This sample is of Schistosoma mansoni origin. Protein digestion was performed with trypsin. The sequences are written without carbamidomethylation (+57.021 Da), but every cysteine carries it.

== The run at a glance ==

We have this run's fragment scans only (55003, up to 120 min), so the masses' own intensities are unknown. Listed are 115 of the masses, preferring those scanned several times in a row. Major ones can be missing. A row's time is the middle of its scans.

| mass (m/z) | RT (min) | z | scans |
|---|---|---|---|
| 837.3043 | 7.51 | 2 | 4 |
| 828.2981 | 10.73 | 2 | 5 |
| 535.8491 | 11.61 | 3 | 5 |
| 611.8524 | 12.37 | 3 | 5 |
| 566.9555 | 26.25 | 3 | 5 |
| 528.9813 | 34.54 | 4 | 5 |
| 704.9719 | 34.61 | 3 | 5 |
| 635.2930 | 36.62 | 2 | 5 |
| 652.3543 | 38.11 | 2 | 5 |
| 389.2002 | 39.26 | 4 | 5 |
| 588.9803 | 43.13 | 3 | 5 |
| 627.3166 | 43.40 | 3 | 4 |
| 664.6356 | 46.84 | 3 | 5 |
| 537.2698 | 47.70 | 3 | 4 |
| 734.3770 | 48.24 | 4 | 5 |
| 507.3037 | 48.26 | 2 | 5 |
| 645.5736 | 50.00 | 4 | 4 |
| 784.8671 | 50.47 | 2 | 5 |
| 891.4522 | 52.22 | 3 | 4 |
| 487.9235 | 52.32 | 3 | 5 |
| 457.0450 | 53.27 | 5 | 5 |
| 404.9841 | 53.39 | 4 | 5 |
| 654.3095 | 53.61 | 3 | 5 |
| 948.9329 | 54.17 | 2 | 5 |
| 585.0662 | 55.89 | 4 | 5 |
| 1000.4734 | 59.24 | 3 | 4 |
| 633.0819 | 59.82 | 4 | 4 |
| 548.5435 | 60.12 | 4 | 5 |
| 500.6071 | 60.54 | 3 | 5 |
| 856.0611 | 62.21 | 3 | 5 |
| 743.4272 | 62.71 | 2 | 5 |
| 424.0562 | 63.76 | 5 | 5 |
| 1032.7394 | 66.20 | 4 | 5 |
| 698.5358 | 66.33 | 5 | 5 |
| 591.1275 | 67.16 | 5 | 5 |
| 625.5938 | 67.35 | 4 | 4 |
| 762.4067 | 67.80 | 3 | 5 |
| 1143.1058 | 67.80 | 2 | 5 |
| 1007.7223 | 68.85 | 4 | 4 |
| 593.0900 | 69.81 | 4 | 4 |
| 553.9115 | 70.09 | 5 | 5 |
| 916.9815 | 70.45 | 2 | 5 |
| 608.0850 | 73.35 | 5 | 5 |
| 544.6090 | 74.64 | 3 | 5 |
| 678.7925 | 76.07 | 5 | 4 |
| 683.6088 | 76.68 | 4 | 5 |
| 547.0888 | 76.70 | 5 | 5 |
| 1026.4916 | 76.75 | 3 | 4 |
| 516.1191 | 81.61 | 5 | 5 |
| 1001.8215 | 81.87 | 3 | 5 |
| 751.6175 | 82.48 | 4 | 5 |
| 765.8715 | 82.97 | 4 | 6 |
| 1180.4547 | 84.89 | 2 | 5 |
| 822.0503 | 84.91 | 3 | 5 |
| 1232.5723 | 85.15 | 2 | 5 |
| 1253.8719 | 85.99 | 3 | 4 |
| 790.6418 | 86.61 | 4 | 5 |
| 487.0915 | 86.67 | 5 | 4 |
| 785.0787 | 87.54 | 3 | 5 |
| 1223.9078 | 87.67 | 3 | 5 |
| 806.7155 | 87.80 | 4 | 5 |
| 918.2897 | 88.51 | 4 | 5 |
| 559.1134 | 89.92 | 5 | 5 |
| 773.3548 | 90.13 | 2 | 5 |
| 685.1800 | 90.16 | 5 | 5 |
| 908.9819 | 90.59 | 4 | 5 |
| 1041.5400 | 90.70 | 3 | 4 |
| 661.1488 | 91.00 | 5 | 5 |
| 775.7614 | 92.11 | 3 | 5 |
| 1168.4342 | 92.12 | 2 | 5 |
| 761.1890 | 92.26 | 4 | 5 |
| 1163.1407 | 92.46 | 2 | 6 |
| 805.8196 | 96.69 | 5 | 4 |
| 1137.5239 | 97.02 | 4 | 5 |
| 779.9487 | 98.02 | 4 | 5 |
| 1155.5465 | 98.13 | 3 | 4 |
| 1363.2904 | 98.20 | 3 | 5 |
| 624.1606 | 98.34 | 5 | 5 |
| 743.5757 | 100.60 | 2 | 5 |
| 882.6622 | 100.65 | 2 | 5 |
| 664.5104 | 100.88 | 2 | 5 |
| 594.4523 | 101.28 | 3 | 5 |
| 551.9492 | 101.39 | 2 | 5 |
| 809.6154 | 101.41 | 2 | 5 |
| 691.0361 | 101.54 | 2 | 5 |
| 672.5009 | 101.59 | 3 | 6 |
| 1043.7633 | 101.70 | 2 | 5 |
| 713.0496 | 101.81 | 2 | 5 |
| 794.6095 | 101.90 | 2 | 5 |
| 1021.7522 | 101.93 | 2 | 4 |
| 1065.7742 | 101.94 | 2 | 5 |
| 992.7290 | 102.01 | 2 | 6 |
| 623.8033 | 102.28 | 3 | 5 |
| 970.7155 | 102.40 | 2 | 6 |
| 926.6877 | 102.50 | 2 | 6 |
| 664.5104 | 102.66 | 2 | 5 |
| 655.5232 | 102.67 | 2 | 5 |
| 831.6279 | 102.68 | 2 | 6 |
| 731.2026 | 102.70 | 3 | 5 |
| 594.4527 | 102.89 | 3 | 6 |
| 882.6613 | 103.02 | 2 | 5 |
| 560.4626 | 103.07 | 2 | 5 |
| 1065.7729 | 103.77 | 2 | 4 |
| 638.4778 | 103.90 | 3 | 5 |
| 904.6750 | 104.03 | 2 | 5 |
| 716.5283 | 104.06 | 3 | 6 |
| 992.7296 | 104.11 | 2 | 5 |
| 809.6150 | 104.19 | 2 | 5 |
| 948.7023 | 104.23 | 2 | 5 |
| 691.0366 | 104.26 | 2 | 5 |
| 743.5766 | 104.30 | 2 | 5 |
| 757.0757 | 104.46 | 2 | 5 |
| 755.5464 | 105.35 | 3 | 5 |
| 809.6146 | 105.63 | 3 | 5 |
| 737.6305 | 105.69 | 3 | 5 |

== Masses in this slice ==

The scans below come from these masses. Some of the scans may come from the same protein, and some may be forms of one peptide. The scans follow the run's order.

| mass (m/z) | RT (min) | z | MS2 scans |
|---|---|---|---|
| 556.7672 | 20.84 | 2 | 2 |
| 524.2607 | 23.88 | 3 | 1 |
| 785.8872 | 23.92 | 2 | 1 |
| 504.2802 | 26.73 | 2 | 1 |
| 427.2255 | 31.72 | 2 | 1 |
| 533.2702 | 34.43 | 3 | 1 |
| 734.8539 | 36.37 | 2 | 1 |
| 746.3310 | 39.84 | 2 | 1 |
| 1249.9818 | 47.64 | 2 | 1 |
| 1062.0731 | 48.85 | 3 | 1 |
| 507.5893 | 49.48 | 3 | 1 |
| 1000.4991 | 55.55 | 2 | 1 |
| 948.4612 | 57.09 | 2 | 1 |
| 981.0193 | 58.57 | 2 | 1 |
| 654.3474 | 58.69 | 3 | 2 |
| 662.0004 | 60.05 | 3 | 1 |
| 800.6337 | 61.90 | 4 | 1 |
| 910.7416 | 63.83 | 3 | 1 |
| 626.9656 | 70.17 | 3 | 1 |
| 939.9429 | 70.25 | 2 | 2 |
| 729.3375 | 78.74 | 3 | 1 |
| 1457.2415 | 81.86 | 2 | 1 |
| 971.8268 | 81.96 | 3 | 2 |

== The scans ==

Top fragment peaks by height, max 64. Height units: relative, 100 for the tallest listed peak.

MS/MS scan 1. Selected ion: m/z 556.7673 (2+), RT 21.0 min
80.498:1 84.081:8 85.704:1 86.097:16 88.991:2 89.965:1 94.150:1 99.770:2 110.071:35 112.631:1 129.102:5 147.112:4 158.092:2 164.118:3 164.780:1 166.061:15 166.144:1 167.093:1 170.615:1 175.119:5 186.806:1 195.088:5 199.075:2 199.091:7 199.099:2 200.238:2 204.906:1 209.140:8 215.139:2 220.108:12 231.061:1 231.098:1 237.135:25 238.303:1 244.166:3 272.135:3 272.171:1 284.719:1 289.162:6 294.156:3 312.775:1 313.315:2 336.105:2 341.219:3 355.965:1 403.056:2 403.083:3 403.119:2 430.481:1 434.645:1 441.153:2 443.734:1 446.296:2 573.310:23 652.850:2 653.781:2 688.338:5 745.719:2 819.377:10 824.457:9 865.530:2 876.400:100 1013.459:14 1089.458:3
Fragment ions: 175.119 (y1), 289.162 (y2), 573.310 (y5), 688.338 (y6), 819.377 (y7), 876.400 (y8), 1013.459 (y9), 237.135 (b2), 294.156 (b3), 158.092 (y1-17), 272.135 (y2-17), 209.140 (a2), 167.093 (HG-28 internal), 195.088 (HG internal), 441.153 (HGMN[Deamidated] internal), 86.097 (L/I immonium), 110.071 (H immonium)
Leading candidate: VHGMN[Deamidated]GNINR (confidence 0.99)
Protein: Low-density lipoprotein receptor (Ldl) (A0A3Q0KD55)

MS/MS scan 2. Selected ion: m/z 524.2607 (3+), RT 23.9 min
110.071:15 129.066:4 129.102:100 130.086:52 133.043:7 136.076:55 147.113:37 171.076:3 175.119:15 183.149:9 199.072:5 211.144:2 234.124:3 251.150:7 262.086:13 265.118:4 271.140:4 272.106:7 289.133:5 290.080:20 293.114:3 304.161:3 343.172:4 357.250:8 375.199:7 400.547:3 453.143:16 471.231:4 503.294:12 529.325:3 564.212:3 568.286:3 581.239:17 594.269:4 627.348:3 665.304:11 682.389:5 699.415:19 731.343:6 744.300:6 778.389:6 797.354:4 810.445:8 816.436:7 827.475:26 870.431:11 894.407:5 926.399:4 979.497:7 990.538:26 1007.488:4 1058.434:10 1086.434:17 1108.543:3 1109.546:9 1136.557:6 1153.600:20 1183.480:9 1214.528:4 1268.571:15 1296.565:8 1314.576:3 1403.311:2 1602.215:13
Fragment ions: 147.113 (y1), 357.250 (y3), 699.415 (y6), 827.475 (y7), 990.538 (y8), 1153.600 (y9), 289.133 (b2), 581.239 (b4), 744.300 (b5), 1214.528 (b9), 129.102 (y1-18), 130.086 (y1-17), 682.389 (y6-17), 810.445 (y7-17), 272.106 (b2-17), 564.212 (b4-17), 183.149 (PI-28 internal), 211.144 (PI internal), 262.086 (CE-28 internal), 265.118 (EY-28 internal), 290.080 (CE internal), 293.114 (EY internal), 343.172 (GRE internal), 453.143 (CEY internal), 471.231 (QGRE internal), 133.043 (C(cam) immonium), 136.076 (Y immonium)
Leading candidate: KCEYYQGREPIK (confidence 0.99)
Protein: Low-density lipoprotein receptor (Ldl) (A0A3Q0KD55)

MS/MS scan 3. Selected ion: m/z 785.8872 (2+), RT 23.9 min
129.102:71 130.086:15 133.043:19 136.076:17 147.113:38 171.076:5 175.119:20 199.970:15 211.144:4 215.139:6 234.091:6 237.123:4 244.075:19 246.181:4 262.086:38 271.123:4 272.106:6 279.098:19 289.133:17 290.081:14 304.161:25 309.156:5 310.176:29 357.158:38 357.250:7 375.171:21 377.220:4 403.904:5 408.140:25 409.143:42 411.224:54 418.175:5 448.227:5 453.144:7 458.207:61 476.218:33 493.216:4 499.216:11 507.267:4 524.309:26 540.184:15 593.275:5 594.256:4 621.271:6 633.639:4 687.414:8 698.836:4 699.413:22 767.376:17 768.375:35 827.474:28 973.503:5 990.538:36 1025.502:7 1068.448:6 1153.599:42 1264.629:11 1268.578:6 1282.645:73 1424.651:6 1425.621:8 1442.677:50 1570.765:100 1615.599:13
The same neutral mass as scan 2, in a different charge state and at about the same time. Recurring here: that scan's b2, y1, y3, y6, y7, y8 and y9.
Fragment ions: 147.113 (y1), 357.250 (y3), 699.413 (y6), 827.474 (y7), 990.538 (y8), 1153.599 (y9), 1282.645 (y10), 1442.677 (y11), 289.133 (b2), 418.175 (b3), 1424.651 (b11), 129.102 (y1-18), 130.086 (y1-17), 973.503 (y8-17), 1264.629 (y10-18), 271.123 (b2-18), 272.106 (b2-17), 1570.765 (parent), 453.144 (CEY internal), 133.043 (C(cam) immonium), 136.076 (Y immonium)
Leading candidate: KCEYYQGREPIK (confidence 0.99)
Protein: Low-density lipoprotein receptor (Ldl) (A0A3Q0KD55)

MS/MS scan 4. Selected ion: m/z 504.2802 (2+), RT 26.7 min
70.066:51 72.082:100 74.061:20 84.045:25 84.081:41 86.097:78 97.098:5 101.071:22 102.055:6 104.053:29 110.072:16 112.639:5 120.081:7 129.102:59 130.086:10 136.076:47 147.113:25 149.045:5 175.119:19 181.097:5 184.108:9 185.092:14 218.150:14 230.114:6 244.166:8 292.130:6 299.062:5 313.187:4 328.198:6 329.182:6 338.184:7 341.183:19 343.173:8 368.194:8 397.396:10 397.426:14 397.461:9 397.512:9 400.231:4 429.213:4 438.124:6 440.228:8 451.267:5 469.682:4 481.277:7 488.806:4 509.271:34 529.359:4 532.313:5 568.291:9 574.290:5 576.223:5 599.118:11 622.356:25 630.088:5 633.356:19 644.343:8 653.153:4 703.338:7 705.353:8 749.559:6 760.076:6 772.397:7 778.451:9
Fragment ions: 147.113 (y1), 218.150 (y2), 509.271 (y4), 622.356 (y5), 778.451 (y7), 230.114 (b2), 129.102 (y1-18), 130.086 (y1-17), 328.198 (y3-18), 329.182 (y3-17), 368.194 (b4-18), 481.277 (b5-18), 644.343 (b6-18), 772.397 (b7-18), 101.071 (a1), 292.130 (YQ internal), 72.082 (V immonium), 74.061 (T immonium), 84.045 (Q-17 immonium), 84.081 (K-17 immonium), 86.097 (L/I immonium), 136.076 (Y immonium)
Leading candidate: QTGVIYQAK (confidence 0.99)
Protein: Low-density lipoprotein receptor (Ldl) (A0A3Q0KD55)

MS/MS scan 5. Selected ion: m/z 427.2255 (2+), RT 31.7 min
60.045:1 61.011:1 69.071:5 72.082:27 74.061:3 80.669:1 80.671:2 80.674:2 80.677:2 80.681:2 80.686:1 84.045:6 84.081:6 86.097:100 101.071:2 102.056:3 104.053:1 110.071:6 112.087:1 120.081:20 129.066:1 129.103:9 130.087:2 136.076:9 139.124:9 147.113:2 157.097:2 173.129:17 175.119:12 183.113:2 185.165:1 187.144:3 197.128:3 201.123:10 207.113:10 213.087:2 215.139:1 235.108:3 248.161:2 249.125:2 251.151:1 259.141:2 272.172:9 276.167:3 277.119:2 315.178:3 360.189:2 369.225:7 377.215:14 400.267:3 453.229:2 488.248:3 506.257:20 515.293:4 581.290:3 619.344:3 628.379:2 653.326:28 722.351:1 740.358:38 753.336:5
Fragment ions: 175.119 (y1), 276.167 (y2), 377.215 (y3), 506.257 (y4), 653.326 (y5), 740.358 (y6), 201.123 (b2), 259.141 (y2-17), 360.189 (y3-17), 488.248 (y4-18), 722.351 (y6-18), 183.113 (b2-18), 173.129 (a2), 207.113 (SF-28 internal), 235.108 (SF internal), 249.125 (FE-28 internal), 277.119 (FE internal), 60.045 (S immonium), 74.061 (T immonium), 84.045 (E-18 immonium), 86.097 (L/I immonium), 102.056 (E immonium), 112.087 (R-17 immonium), 120.081 (F immonium)
Leading candidate: ISFETTR (confidence 0.99)
Protein: Low-density lipoprotein receptor (Ldl) (A0A3Q0KD55)

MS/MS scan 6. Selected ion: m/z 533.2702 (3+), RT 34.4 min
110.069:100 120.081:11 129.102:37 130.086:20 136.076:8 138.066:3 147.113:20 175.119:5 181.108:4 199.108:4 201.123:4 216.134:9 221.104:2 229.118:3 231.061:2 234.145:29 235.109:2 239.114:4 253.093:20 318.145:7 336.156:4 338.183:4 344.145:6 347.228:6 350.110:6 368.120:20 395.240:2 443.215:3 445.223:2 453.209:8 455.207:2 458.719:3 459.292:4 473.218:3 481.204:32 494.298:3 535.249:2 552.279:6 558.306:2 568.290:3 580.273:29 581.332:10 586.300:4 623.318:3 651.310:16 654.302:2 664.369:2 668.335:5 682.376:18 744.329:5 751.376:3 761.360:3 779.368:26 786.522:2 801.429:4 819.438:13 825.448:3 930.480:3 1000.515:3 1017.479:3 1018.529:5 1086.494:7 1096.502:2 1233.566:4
Fragment ions: 147.113 (y1), 234.145 (y2), 347.228 (y3), 494.298 (y4), 581.332 (y5), 682.376 (y6), 819.438 (y7), 1018.529 (y9), 253.093 (b2), 368.120 (b3), 481.204 (b4), 580.273 (b5), 651.310 (b6), 779.368 (b7), 458.719 (b8^2+), 1017.479 (b9), 129.102 (y1-18), 130.086 (y1-17), 216.134 (y2-18), 664.369 (y6-18), 801.429 (y7-18), 1000.515 (y9-18), 350.110 (b3-18), 761.360 (b7-18), 1086.494 (b10-18), 1233.566 (b11-18), 453.209 (a4), 552.279 (a5), 623.318 (a6), 751.376 (a7), 201.123 (IS internal), 221.104 (HT-18 internal), 229.118 (DL internal), 231.061 (DD internal), 235.109 (SF internal), 239.114 (HT internal), 318.145 (TSF-18 internal), 336.156 (TSF internal), 344.145 (DDL internal), 443.215 (DDLV internal), 473.218 (HTSF internal), 110.069 (H immonium), 120.081 (F immonium)
Leading candidate: HDDLVAQHTSFISK (confidence 0.99)
Protein: Low-density lipoprotein receptor (Ldl) (A0A3Q0KD55)

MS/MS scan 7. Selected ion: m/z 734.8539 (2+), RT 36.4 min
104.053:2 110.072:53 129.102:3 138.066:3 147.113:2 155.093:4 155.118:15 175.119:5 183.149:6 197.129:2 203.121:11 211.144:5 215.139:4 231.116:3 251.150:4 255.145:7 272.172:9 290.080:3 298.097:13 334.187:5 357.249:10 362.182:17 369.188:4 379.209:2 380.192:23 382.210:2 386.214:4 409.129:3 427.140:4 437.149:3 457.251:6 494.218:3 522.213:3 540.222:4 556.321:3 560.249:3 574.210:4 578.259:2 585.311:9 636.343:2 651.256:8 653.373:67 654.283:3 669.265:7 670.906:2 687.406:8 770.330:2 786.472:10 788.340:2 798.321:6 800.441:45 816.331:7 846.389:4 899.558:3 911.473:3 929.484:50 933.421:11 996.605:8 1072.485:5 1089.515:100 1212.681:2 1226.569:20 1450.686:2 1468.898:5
Fragment ions: 175.119 (y1), 272.172 (y2), 386.214 (y3), 457.251 (y4), 556.321 (y5), 653.373 (y6), 800.441 (y7), 929.484 (y8), 1089.515 (y9), 1226.569 (y10), 380.192 (b3), 540.222 (b4), 669.265 (b5), 816.331 (b6), 255.145 (y2-17), 369.188 (y3-17), 636.343 (y6-17), 911.473 (y8-18), 1072.485 (y9-17), 362.182 (b3-18), 522.213 (b4-18), 651.256 (b5-18), 798.321 (b6-18), 215.139 (a2), 788.340 (a6), 197.129 (PV internal), 251.150 (LH internal), 290.080 (CE internal), 298.097 (HC internal), 382.210 (PVAN internal), 409.129 (HCE-18 internal), 427.140 (HCE internal), 437.149 (CEF internal), 574.210 (HCEF internal), 110.072 (H immonium)
Leading candidate: ELHCEFPVANPR (confidence 0.99)
Protein: Low-density lipoprotein receptor (Ldl) (A0A3Q0KD55)

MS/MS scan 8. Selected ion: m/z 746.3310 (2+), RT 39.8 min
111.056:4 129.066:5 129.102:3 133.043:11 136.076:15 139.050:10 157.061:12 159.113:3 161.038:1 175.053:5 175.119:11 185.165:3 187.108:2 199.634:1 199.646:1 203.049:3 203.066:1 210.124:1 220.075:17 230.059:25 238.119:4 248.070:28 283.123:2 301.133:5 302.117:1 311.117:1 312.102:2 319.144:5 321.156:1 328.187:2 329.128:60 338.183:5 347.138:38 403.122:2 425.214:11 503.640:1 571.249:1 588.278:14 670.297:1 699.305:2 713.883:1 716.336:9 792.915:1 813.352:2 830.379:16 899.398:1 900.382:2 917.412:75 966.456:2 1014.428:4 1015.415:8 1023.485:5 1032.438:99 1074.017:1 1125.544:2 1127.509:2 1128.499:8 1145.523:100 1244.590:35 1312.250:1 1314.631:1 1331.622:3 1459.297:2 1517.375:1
Fragment ions: 175.119 (y1), 338.183 (y2), 425.214 (y3), 588.278 (y4), 716.336 (y5), 830.379 (y6), 917.412 (y7), 1032.438 (y8), 1145.523 (y9), 1244.590 (y10), 1331.622 (y11), 248.070 (b2), 347.138 (b3), 321.156 (y2-17), 571.249 (y4-17), 699.305 (y5-17), 813.352 (y6-17), 899.398 (y7-18), 900.382 (y7-17), 1014.428 (y8-18), 1015.415 (y8-17), 1127.509 (y9-18), 1128.499 (y9-17), 230.059 (b2-18), 329.128 (b3-18), 133.043 (a1), 220.075 (a2), 319.144 (a3), 159.113 (SV-28 internal), 187.108 (SV internal), 203.066 (DS internal), 328.187 (VLD internal), 136.076 (Y immonium)
Leading candidate: CSVLDSNQYSYR (confidence 0.99)
Protein: Low-density lipoprotein receptor (Ldl) (A0A3Q0KD55)

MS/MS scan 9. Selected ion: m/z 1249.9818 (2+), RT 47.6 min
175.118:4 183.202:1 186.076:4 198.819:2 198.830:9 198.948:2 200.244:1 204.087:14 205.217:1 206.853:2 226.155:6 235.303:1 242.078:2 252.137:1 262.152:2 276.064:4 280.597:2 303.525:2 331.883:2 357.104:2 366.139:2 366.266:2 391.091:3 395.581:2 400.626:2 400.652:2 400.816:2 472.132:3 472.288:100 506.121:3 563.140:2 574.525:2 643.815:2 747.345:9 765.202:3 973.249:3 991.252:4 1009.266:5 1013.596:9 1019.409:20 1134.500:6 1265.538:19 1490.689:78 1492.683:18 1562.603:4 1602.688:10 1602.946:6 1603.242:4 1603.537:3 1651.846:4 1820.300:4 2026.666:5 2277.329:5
Fragment ions: 175.118 (y1), 262.152 (y2), 472.288 (y4), 747.345 (y6), 1134.500 (y9), 1265.538 (y10), 1490.689 (y12), 276.064 (b2), 391.091 (b3), 506.121 (b4), 563.140 (b5), 765.202 (b7), 1009.266 (b9), 991.252 (b9-18), 226.155 (PK internal)
Leading candidate: DCDDGSDEDPKMCNICDPLSR (confidence 0.99)
Protein: Low-density lipoprotein receptor (Ldl) (A0A3Q0KD55)

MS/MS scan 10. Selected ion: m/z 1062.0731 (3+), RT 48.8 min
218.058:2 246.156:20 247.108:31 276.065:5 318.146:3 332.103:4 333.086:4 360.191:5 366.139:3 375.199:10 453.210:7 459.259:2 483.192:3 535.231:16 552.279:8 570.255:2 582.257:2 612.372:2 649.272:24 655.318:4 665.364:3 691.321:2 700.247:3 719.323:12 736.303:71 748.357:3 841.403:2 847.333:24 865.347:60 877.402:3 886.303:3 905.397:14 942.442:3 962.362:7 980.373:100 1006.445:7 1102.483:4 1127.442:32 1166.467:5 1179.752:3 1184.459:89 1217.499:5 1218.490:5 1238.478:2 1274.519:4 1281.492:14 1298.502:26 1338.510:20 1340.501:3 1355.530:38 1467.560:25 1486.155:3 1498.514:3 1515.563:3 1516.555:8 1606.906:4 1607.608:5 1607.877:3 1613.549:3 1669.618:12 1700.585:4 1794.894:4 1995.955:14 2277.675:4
Fragment ions: 246.156 (y2), 375.199 (y3), 535.231 (y4), 649.272 (y5), 736.303 (y6), 865.347 (y7), 980.373 (y8), 1127.442 (y9), 1184.459 (y10), 1298.502 (y11), 1355.530 (y12), 1515.563 (y13), 483.192 (b4), 582.257 (b5), 719.323 (b6), 905.397 (b7), 453.210 (b7^2+), 1006.445 (b8), 1166.467 (b9), 1281.492 (b10), 1338.510 (b11), 1467.560 (b12), 1669.618 (b14), 847.333 (y7-18), 962.362 (y8-18), 1498.514 (y13-17), 1613.549 (y14-17), 1700.585 (y15-17), 318.146 (b3-18), 655.318 (b6-64), 841.403 (b7-64), 942.442 (b8-64), 1102.483 (b9-64), 1217.499 (b10-64), 1274.519 (b11-64), 691.321 (a6), 877.402 (a7), 218.058 (CG internal), 276.065 (CD internal), 332.103 (CGN internal), 333.086 (CDG internal)
Leading candidate: STFM[Oxidation]VHWTCDGESDCGNGFDESNCEAR (confidence 0.90)
Protein: Low-density lipoprotein receptor (Ldl) (A0A3Q0KD55)

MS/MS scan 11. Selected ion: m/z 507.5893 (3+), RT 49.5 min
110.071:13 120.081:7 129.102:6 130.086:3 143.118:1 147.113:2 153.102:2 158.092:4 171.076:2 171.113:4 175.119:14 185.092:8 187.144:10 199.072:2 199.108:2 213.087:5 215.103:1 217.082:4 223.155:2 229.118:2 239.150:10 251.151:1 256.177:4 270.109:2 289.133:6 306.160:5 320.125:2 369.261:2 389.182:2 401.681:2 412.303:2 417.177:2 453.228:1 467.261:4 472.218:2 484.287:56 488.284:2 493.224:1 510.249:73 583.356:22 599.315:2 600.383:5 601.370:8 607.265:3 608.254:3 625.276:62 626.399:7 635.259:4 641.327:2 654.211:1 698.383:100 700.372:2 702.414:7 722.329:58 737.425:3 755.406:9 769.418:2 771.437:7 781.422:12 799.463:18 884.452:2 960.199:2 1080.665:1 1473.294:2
Fragment ions: 175.119 (y1), 306.160 (y2), 453.228 (y3), 510.249 (y4), 625.276 (y5), 722.329 (y6), 256.177 (b2), 369.261 (b3), 484.287 (b4), 583.356 (b5), 698.383 (b6), 158.092 (y1-17), 289.133 (y2-17), 493.224 (y4-17), 607.265 (y5-18), 608.254 (y5-17), 239.150 (b2-17), 120.081 (b2-17^2+), 467.261 (b4-17), 781.422 (b7-18), 171.113 (TP-28 internal), 185.092 (PD-28 internal), 199.072 (DT-18 internal), 199.108 (TP internal), 213.087 (PD internal), 215.103 (DV internal), 217.082 (DT internal), 229.118 (LD internal), 270.109 (PDG internal), 320.125 (DGF internal), 417.177 (PDGF internal)
Leading candidate: VRLDVDTPDGFMR (confidence 0.99)
Protein: Low-density lipoprotein receptor (Ldl) (A0A3Q0KD55)
Apparently also in the isolation window: TLPTLLAER/2 at m/z 507.30, with 488.284 (y4), 601.370 (y5), 702.414 (y6), 799.463 (y7)

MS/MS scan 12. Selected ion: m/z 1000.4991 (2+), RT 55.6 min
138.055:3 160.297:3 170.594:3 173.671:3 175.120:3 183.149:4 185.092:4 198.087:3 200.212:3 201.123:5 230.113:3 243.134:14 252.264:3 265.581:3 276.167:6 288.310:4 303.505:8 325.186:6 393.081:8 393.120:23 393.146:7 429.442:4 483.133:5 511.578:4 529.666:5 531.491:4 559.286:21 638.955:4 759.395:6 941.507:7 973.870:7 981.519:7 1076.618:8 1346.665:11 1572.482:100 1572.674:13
Fragment ions: 175.120 (y1), 276.167 (y2), 559.286 (y5), 759.395 (y7), 243.134 (b2), 941.507 (y9-64)
Leading candidate: IEMSPPPGSVM[Oxidation]VSLPGETR (confidence 0.65); IEM[Oxidation]SPPPGSVMVSLPGETR (confidence 0.25)
The fragments leave the site open.
Protein: Low-density lipoprotein receptor (Ldl) (A0A3Q0KD55)

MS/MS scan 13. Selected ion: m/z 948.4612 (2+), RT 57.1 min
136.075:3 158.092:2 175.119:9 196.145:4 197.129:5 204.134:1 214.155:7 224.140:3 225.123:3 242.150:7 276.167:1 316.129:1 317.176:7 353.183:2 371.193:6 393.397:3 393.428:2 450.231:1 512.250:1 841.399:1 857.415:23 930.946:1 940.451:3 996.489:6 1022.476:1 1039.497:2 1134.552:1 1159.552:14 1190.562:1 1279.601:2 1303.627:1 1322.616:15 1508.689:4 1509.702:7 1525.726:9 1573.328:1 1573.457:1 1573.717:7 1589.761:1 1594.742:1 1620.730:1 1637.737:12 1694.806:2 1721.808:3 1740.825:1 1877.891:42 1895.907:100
Fragment ions: 175.119 (y1), 276.167 (y2), 450.231 (y4), 857.415 (y7), 1525.726 (y11), 242.150 (b2), 371.193 (b3), 1039.497 (b7), 1721.808 (b13), 158.092 (y1-17), 996.489 (y8-17), 1159.552 (y9-17), 1322.616 (y10-17), 1508.689 (y11-17), 1637.737 (y12-17), 224.140 (b2-18), 225.123 (b2-17), 353.183 (b3-18), 1022.476 (b7-17), 214.155 (a2), 1895.907 (parent), 136.075 (Y immonium)
Leading candidate: QLEWYYRPFYSSTR (confidence 0.90)
Protein: Low-density lipoprotein receptor (Ldl) (A0A3Q0KD55)

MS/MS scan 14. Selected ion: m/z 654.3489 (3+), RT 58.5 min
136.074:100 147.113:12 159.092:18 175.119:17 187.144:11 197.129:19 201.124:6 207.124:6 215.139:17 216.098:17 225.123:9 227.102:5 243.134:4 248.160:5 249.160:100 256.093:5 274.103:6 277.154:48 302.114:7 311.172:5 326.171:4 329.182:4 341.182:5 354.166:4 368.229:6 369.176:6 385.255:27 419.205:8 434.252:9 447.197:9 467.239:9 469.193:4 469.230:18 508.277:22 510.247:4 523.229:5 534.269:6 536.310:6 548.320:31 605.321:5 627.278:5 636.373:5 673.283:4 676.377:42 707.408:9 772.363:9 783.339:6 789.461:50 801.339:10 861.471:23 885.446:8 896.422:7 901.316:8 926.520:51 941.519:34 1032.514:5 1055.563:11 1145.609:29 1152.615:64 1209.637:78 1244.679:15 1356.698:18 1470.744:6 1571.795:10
Fragment ions: 175.119 (y1), 385.255 (y3), 548.320 (y4), 676.377 (y5), 789.461 (y6), 926.520 (y7), 1055.563 (y8), 1152.615 (y9), 1209.637 (y10), 1356.698 (y11), 1470.744 (y12), 1571.795 (y13), 277.154 (b2), 368.229 (y3-17), 885.446 (b15-17^2+), 249.160 (a2), 187.144 (IT-28 internal), 197.129 (IT-18 internal), 215.139 (IT internal), 216.098 (TN internal), 227.102 (PE internal), 311.172 (ITN-18 internal), 329.182 (ITN internal), 136.074 (Y immonium)
Leading candidate: LYITNFGPEHLQYPIR (confidence 0.99)
Protein: Low-density lipoprotein receptor (Ldl) (A0A3Q0KD55)

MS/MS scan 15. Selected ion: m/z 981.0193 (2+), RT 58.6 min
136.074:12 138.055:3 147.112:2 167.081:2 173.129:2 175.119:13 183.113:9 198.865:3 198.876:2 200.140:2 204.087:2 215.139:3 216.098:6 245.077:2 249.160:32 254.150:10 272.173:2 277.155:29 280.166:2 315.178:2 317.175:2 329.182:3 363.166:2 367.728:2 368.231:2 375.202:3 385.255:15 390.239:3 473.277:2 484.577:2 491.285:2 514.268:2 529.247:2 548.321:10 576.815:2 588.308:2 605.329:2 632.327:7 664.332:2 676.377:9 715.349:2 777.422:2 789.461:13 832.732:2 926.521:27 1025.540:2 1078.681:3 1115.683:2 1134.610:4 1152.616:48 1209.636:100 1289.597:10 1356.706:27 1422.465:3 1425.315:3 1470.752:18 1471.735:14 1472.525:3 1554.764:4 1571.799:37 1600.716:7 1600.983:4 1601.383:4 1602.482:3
The same neutral mass as scan 14, at another charge and at about the same time. The peaks in common include scan 14's y5, y6, y7, y9, y10, y11, y12 and y13.
Fragment ions: 175.119 (y1), 385.255 (y3), 548.321 (y4), 676.377 (y5), 789.461 (y6), 926.521 (y7), 1152.616 (y9), 576.815 (y9^2+), 1209.636 (y10), 1356.706 (y11), 1470.752 (y12), 1571.799 (y13), 277.155 (b2), 390.239 (b3), 491.285 (b4), 605.329 (b5), 368.231 (y3-17), 1134.610 (y9-18), 1554.764 (y13-17), 473.277 (b4-18), 588.308 (b5-17), 249.160 (a2), 215.139 (IT internal), 216.098 (TN internal), 329.182 (ITN internal), 363.166 (TNF internal), 136.074 (Y immonium)
Leading candidate: LYITNFGPEHLQYPIR (confidence 0.99)
Protein: Low-density lipoprotein receptor (Ldl) (A0A3Q0KD55)

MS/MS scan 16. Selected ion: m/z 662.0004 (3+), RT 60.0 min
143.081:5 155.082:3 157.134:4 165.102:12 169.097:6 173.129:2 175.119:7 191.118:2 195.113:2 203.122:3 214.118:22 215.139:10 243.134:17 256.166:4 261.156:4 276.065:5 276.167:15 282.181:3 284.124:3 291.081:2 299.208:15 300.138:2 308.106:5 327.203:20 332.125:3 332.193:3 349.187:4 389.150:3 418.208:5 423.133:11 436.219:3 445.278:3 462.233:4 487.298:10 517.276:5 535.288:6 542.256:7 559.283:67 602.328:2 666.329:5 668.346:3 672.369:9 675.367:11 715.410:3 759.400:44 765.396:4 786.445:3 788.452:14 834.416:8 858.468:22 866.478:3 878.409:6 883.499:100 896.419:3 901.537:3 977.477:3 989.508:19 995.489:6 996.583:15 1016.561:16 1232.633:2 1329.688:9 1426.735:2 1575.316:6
Fragment ions: 175.119 (y1), 276.167 (y2), 462.233 (y4), 559.283 (y5), 672.369 (y6), 759.400 (y7), 858.468 (y8), 989.508 (y9), 1232.633 (y12), 1329.688 (y13), 1426.735 (y14), 243.134 (b2), 896.419 (b9), 995.489 (b10), 542.256 (y5-17), 878.409 (b9-18), 977.477 (b10-18), 215.139 (a2), 155.082 (PG internal), 195.113 (PP internal), 284.124 (PGE internal), 349.187 (PPPG internal), 436.219 (PPPGS internal), 535.288 (PPPGSV internal)
Leading candidate: IEMSPPPGSVMVSLPGETR (confidence 0.99)
Protein: Low-density lipoprotein receptor (Ldl) (A0A3Q0KD55)

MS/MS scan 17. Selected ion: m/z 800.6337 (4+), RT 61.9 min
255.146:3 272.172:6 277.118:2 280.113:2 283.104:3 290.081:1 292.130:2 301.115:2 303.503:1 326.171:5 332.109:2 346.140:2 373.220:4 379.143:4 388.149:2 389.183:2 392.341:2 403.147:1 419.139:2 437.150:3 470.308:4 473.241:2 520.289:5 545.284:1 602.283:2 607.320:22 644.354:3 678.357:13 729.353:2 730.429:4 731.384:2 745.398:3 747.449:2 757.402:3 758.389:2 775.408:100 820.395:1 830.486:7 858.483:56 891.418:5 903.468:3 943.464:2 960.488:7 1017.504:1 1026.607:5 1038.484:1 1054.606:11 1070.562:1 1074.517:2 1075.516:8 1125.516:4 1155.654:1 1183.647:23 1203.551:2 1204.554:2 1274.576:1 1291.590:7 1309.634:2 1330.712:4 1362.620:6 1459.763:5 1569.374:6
Fragment ions: 272.172 (y2), 373.220 (y3), 520.289 (y4), 607.320 (y5), 678.357 (y6), 775.408 (y7), 903.468 (y8), 960.488 (y9), 1075.516 (y10), 1204.554 (y11), 1291.590 (y12), 1362.620 (y13), 470.308 (b4), 730.429 (b6), 858.483 (b7), 1054.606 (b9), 1183.647 (b10), 1330.712 (b11), 1459.763 (b12), 255.146 (y2-17), 757.402 (y7-18), 758.389 (y7-17), 943.464 (y9-17), 1274.576 (y12-17), 830.486 (a7), 1026.607 (a9), 1155.654 (a10), 277.118 (EF internal), 290.081 (EC internal), 292.130 (YQ internal), 301.115 (DGQ internal), 326.171 (PVE internal), 332.109 (SED internal), 379.143 (CFA internal), 389.183 (PYQ internal), 403.147 (ASED internal), 419.139 (FEC-18 internal), 437.150 (FEC internal), 473.241 (PVEF internal), 545.284 (RPYQ internal), 602.283 (PVEFE internal)
Leading candidate: LTVRPYQPVEFECFAASEDGQPASFTPR (confidence 0.99)
Protein: Low-density lipoprotein receptor (Ldl) (A0A3Q0KD55)

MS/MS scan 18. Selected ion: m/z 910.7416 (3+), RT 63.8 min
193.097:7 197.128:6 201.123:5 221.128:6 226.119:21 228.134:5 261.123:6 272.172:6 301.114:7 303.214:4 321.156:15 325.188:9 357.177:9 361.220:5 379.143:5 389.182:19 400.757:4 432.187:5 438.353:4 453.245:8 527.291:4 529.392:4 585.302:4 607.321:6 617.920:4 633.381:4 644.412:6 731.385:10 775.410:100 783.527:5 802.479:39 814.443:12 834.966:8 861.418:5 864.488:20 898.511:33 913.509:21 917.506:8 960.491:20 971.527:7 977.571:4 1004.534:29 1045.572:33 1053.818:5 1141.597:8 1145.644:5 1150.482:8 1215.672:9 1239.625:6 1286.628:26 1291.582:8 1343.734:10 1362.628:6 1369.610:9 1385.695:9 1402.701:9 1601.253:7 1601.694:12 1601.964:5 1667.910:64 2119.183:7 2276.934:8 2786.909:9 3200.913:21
Compared with scan 17, this peptide measures about 469.30 Da lighter. Shared peaks include that scan's y2, y5, y7, y9, y12 and y13. Shifted by that mass: scan 17's b6 to 261.123 (b2 here), b7 to 389.182 (b3 here), b9 to 585.302 (b5 here), b11 to 861.418 (b7 here).
Fragment ions: 272.172 (y2), 607.321 (y5), 775.410 (y7), 960.491 (y9), 1291.582 (y12), 1362.628 (y13), 261.123 (b2), 389.182 (b3), 585.302 (b5), 861.418 (b7), 1150.482 (b9), 301.114 (DGQ internal), 325.188 (QPV internal), 379.143 (CFA internal)
Leading candidate: PYQPVEFECFAASEDGQPASFTPR (confidence 0.90)
Protein: Low-density lipoprotein receptor (Ldl) (A0A3Q0KD55)

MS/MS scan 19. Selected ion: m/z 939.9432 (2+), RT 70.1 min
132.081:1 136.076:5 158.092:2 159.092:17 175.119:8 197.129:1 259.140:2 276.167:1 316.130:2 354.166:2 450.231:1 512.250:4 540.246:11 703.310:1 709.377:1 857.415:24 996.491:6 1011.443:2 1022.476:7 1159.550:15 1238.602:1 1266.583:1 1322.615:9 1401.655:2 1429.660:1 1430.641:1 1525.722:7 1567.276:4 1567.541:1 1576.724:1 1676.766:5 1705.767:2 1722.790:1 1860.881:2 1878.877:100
Against scan 13, this peptide measures about 17.04 Da lighter. The peaks in common include scan 13's y1, y2, y4, y7 and y11. Shifted by that mass: scan 13's b3 to 354.166, b7 to 1022.476.
Fragment ions: 175.119 (y1), 276.167 (y2), 450.231 (y4), 857.415 (y7), 1525.722 (y11), 354.166 (b3), 540.246 (b4), 703.310 (b5), 1022.476 (b7), 1429.660 (b10), 158.092 (y1-17), 259.140 (y2-17), 996.491 (y8-17), 1159.550 (y9-17), 1322.615 (y10-17), 197.129 (a2), 512.250 (a4), 1401.655 (a10), 1878.877 (parent), 316.130 (EW internal), 136.076 (Y immonium), 159.092 (W immonium)
Leading candidate: [Gln->pyro-Glu]-QLEWYYRPFYSSTR (confidence 0.99)
Protein: Low-density lipoprotein receptor (Ldl) (A0A3Q0KD55)

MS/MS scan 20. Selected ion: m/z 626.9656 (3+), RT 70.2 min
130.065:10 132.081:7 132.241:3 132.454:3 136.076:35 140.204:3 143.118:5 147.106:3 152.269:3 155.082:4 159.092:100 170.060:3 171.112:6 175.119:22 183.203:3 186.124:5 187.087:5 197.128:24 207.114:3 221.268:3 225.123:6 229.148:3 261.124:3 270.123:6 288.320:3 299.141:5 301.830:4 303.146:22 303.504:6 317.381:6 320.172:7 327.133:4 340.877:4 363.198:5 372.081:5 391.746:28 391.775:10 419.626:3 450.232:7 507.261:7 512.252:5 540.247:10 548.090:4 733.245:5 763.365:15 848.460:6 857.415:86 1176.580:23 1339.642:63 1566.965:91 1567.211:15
The same neutral mass as scan 19, at another charge and at about the same time. The peaks in common include scan 19's b4, y1, y4 and y7.
Fragment ions: 175.119 (y1), 363.198 (y3), 450.232 (y4), 857.415 (y7), 507.261 (y8^2+), 1176.580 (y9), 1339.642 (y10), 763.365 (y11^2+), 225.123 (b2), 540.247 (b4), 207.114 (b2-18), 197.128 (a2), 512.252 (a4), 299.141 (YY-28 internal), 320.172 (YR internal), 327.133 (YY internal), 136.076 (Y immonium), 159.092 (W immonium)
Leading candidate: [Gln->pyro-Glu]-QLEWYYRPFYSSTR (confidence 0.99)
Protein: Low-density lipoprotein receptor (Ldl) (A0A3Q0KD55)

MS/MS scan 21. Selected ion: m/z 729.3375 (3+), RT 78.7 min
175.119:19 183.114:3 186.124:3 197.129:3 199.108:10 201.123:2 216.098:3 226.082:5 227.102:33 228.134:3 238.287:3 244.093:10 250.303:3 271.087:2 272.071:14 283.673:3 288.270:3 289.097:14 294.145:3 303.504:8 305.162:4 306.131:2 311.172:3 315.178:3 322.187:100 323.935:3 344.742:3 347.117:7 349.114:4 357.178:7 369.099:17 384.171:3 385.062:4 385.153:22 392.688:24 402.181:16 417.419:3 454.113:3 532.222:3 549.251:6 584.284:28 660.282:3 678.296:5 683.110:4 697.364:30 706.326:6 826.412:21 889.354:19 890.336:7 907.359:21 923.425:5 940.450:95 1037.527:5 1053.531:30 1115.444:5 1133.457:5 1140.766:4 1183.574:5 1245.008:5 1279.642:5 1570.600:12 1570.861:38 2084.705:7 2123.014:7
Fragment ions: 175.119 (y1), 322.187 (y2), 584.284 (y4), 697.364 (y5), 826.412 (y6), 940.450 (y7), 1053.531 (y8), 1279.642 (y10), 289.097 (b2), 402.181 (b3), 549.251 (b4), 678.296 (b5), 907.359 (b7), 1133.457 (b9), 305.162 (y2-17), 923.425 (y7-17), 271.087 (b2-18), 272.071 (b2-17), 384.171 (b3-18), 385.153 (b3-17), 532.222 (b4-17), 660.282 (b5-18), 889.354 (b7-18), 890.336 (b7-17), 1115.444 (b9-18), 199.108 (PE-28 internal), 216.098 (EN-28 internal), 226.082 (EN-18 internal), 227.102 (PE internal), 228.134 (IN internal), 244.093 (EN internal), 357.178 (EIN internal)
Leading candidate: QCLFENDPEINELFDFR (confidence 0.99)
Protein: Low-density lipoprotein receptor (Ldl) (A0A3Q0KD55)

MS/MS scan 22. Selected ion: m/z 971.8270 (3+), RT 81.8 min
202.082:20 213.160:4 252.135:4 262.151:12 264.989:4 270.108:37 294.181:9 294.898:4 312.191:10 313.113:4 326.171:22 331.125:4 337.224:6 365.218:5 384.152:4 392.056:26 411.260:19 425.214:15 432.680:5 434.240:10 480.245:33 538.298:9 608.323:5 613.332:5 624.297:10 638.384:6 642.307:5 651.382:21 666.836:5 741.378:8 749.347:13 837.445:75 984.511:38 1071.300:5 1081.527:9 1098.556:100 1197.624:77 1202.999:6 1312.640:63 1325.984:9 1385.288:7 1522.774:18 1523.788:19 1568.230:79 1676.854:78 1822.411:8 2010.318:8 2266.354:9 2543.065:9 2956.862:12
Fragment ions: 262.151 (y2), 425.214 (y3), 538.298 (y4), 651.382 (y5), 837.445 (y7), 984.511 (y8), 1098.556 (y9), 1197.624 (y10), 1312.640 (y11), 1522.774 (y13), 1676.854 (y15), 202.082 (b2), 331.125 (b3), 642.307 (b6), 741.378 (b7), 1081.527 (y9-17), 313.113 (b3-18), 624.297 (b6-18), 213.160 (IV internal), 252.135 (PGP internal), 270.108 (PGD internal), 294.181 (PTI-18 internal), 312.191 (PTI internal), 326.171 (PLD internal), 365.218 (PGPL internal), 384.152 (NPGD internal), 411.260 (PTIV internal), 480.245 (PGPLD internal), 638.384 (PTIVLN internal), 1523.788 (y13 isotope)
Leading candidate: NSEPTIVLNPGDPGPLDVNFGELLYSR (confidence 0.99)
Protein: Low-density lipoprotein receptor (Ldl) (A0A3Q0KD55)

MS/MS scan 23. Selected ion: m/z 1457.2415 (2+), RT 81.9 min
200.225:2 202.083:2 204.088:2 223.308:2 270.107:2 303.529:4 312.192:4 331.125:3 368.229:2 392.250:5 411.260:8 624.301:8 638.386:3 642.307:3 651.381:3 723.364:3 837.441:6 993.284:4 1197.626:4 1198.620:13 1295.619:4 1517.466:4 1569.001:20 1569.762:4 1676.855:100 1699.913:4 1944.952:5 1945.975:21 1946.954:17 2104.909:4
The same neutral mass as scan 22, in a different charge state and at about the same time. The peaks in common include that scan's b2, b3, b6, y5, y7, y10 and y15.
Fragment ions: 651.381 (y5), 837.441 (y7), 1197.626 (y10), 1676.855 (y15), 1945.975 (y18), 202.083 (b2), 331.125 (b3), 642.307 (b6), 1295.619 (y11-17), 624.301 (b6-18), 723.364 (b7-18), 270.107 (PGD internal), 312.192 (PTI internal), 411.260 (PTIV internal), 638.386 (PTIVLN internal)
Leading candidate: NSEPTIVLNPGDPGPLDVNFGELLYSR (confidence 0.90)
Protein: Low-density lipoprotein receptor (Ldl) (A0A3Q0KD55)

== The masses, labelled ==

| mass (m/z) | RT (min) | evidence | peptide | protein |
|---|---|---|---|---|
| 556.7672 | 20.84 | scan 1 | VHGMN[Deamidated]GNINR | Low-density lipoprotein receptor (Ldl) (A0A3Q0KD55) |
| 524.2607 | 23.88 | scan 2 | KCEYYQGREPIK | Low-density lipoprotein receptor (Ldl) (A0A3Q0KD55) |
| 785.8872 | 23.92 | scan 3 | KCEYYQGREPIK | Low-density lipoprotein receptor (Ldl) (A0A3Q0KD55) |
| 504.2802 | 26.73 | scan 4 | QTGVIYQAK | Low-density lipoprotein receptor (Ldl) (A0A3Q0KD55) |
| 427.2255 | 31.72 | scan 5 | ISFETTR | Low-density lipoprotein receptor (Ldl) (A0A3Q0KD55) |
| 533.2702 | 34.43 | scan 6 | HDDLVAQHTSFISK | Low-density lipoprotein receptor (Ldl) (A0A3Q0KD55) |
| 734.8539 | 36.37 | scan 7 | ELHCEFPVANPR | Low-density lipoprotein receptor (Ldl) (A0A3Q0KD55) |
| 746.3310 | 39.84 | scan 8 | CSVLDSNQYSYR | Low-density lipoprotein receptor (Ldl) (A0A3Q0KD55) |
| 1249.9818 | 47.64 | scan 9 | DCDDGSDEDPKMCNICDPLSR | Low-density lipoprotein receptor (Ldl) (A0A3Q0KD55) |
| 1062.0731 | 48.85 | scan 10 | STFM[Oxidation]VHWTCDGESDCGNGFDESNCEAR | Low-density lipoprotein receptor (Ldl) (A0A3Q0KD55) |
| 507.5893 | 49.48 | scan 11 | VRLDVDTPDGFMR | Low-density lipoprotein receptor (Ldl) (A0A3Q0KD55) |
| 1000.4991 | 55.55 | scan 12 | IEMSPPPGSVM[Oxidation]VSLPGETR (site uncertain) | Low-density lipoprotein receptor (Ldl) (A0A3Q0KD55) |
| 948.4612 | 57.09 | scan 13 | QLEWYYRPFYSSTR | Low-density lipoprotein receptor (Ldl) (A0A3Q0KD55) |
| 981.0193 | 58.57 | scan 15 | LYITNFGPEHLQYPIR | Low-density lipoprotein receptor (Ldl) (A0A3Q0KD55) |
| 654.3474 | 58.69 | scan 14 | LYITNFGPEHLQYPIR | Low-density lipoprotein receptor (Ldl) (A0A3Q0KD55) |
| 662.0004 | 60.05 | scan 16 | IEMSPPPGSVMVSLPGETR | Low-density lipoprotein receptor (Ldl) (A0A3Q0KD55) |
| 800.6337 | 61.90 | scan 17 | LTVRPYQPVEFECFAASEDGQPASFTPR | Low-density lipoprotein receptor (Ldl) (A0A3Q0KD55) |
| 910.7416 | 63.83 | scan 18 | PYQPVEFECFAASEDGQPASFTPR | Low-density lipoprotein receptor (Ldl) (A0A3Q0KD55) |
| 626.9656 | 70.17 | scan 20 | [Gln->pyro-Glu]-QLEWYYRPFYSSTR | Low-density lipoprotein receptor (Ldl) (A0A3Q0KD55) |
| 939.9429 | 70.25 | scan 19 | [Gln->pyro-Glu]-QLEWYYRPFYSSTR | Low-density lipoprotein receptor (Ldl) (A0A3Q0KD55) |
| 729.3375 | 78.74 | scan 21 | QCLFENDPEINELFDFR | Low-density lipoprotein receptor (Ldl) (A0A3Q0KD55) |
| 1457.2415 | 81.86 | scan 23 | NSEPTIVLNPGDPGPLDVNFGELLYSR | Low-density lipoprotein receptor (Ldl) (A0A3Q0KD55) |
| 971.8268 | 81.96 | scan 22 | NSEPTIVLNPGDPGPLDVNFGELLYSR | Low-density lipoprotein receptor (Ldl) (A0A3Q0KD55) |

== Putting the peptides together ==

- Scans 1, 2, 3, 4, 5, 6, 7, 8, 9, 10, 11, 12, 13, 14, 15, 16, 17, 18, 19, 20, 21, 22 and 23: 17 peptides of Low-density lipoprotein receptor (Ldl) (A0A3Q0KD55). These scans cover residues 143-181, 200-215, 270-286, 322-330, 438-468, 557-607, 650-677, 685-691 and 759-818 of its 964 residues.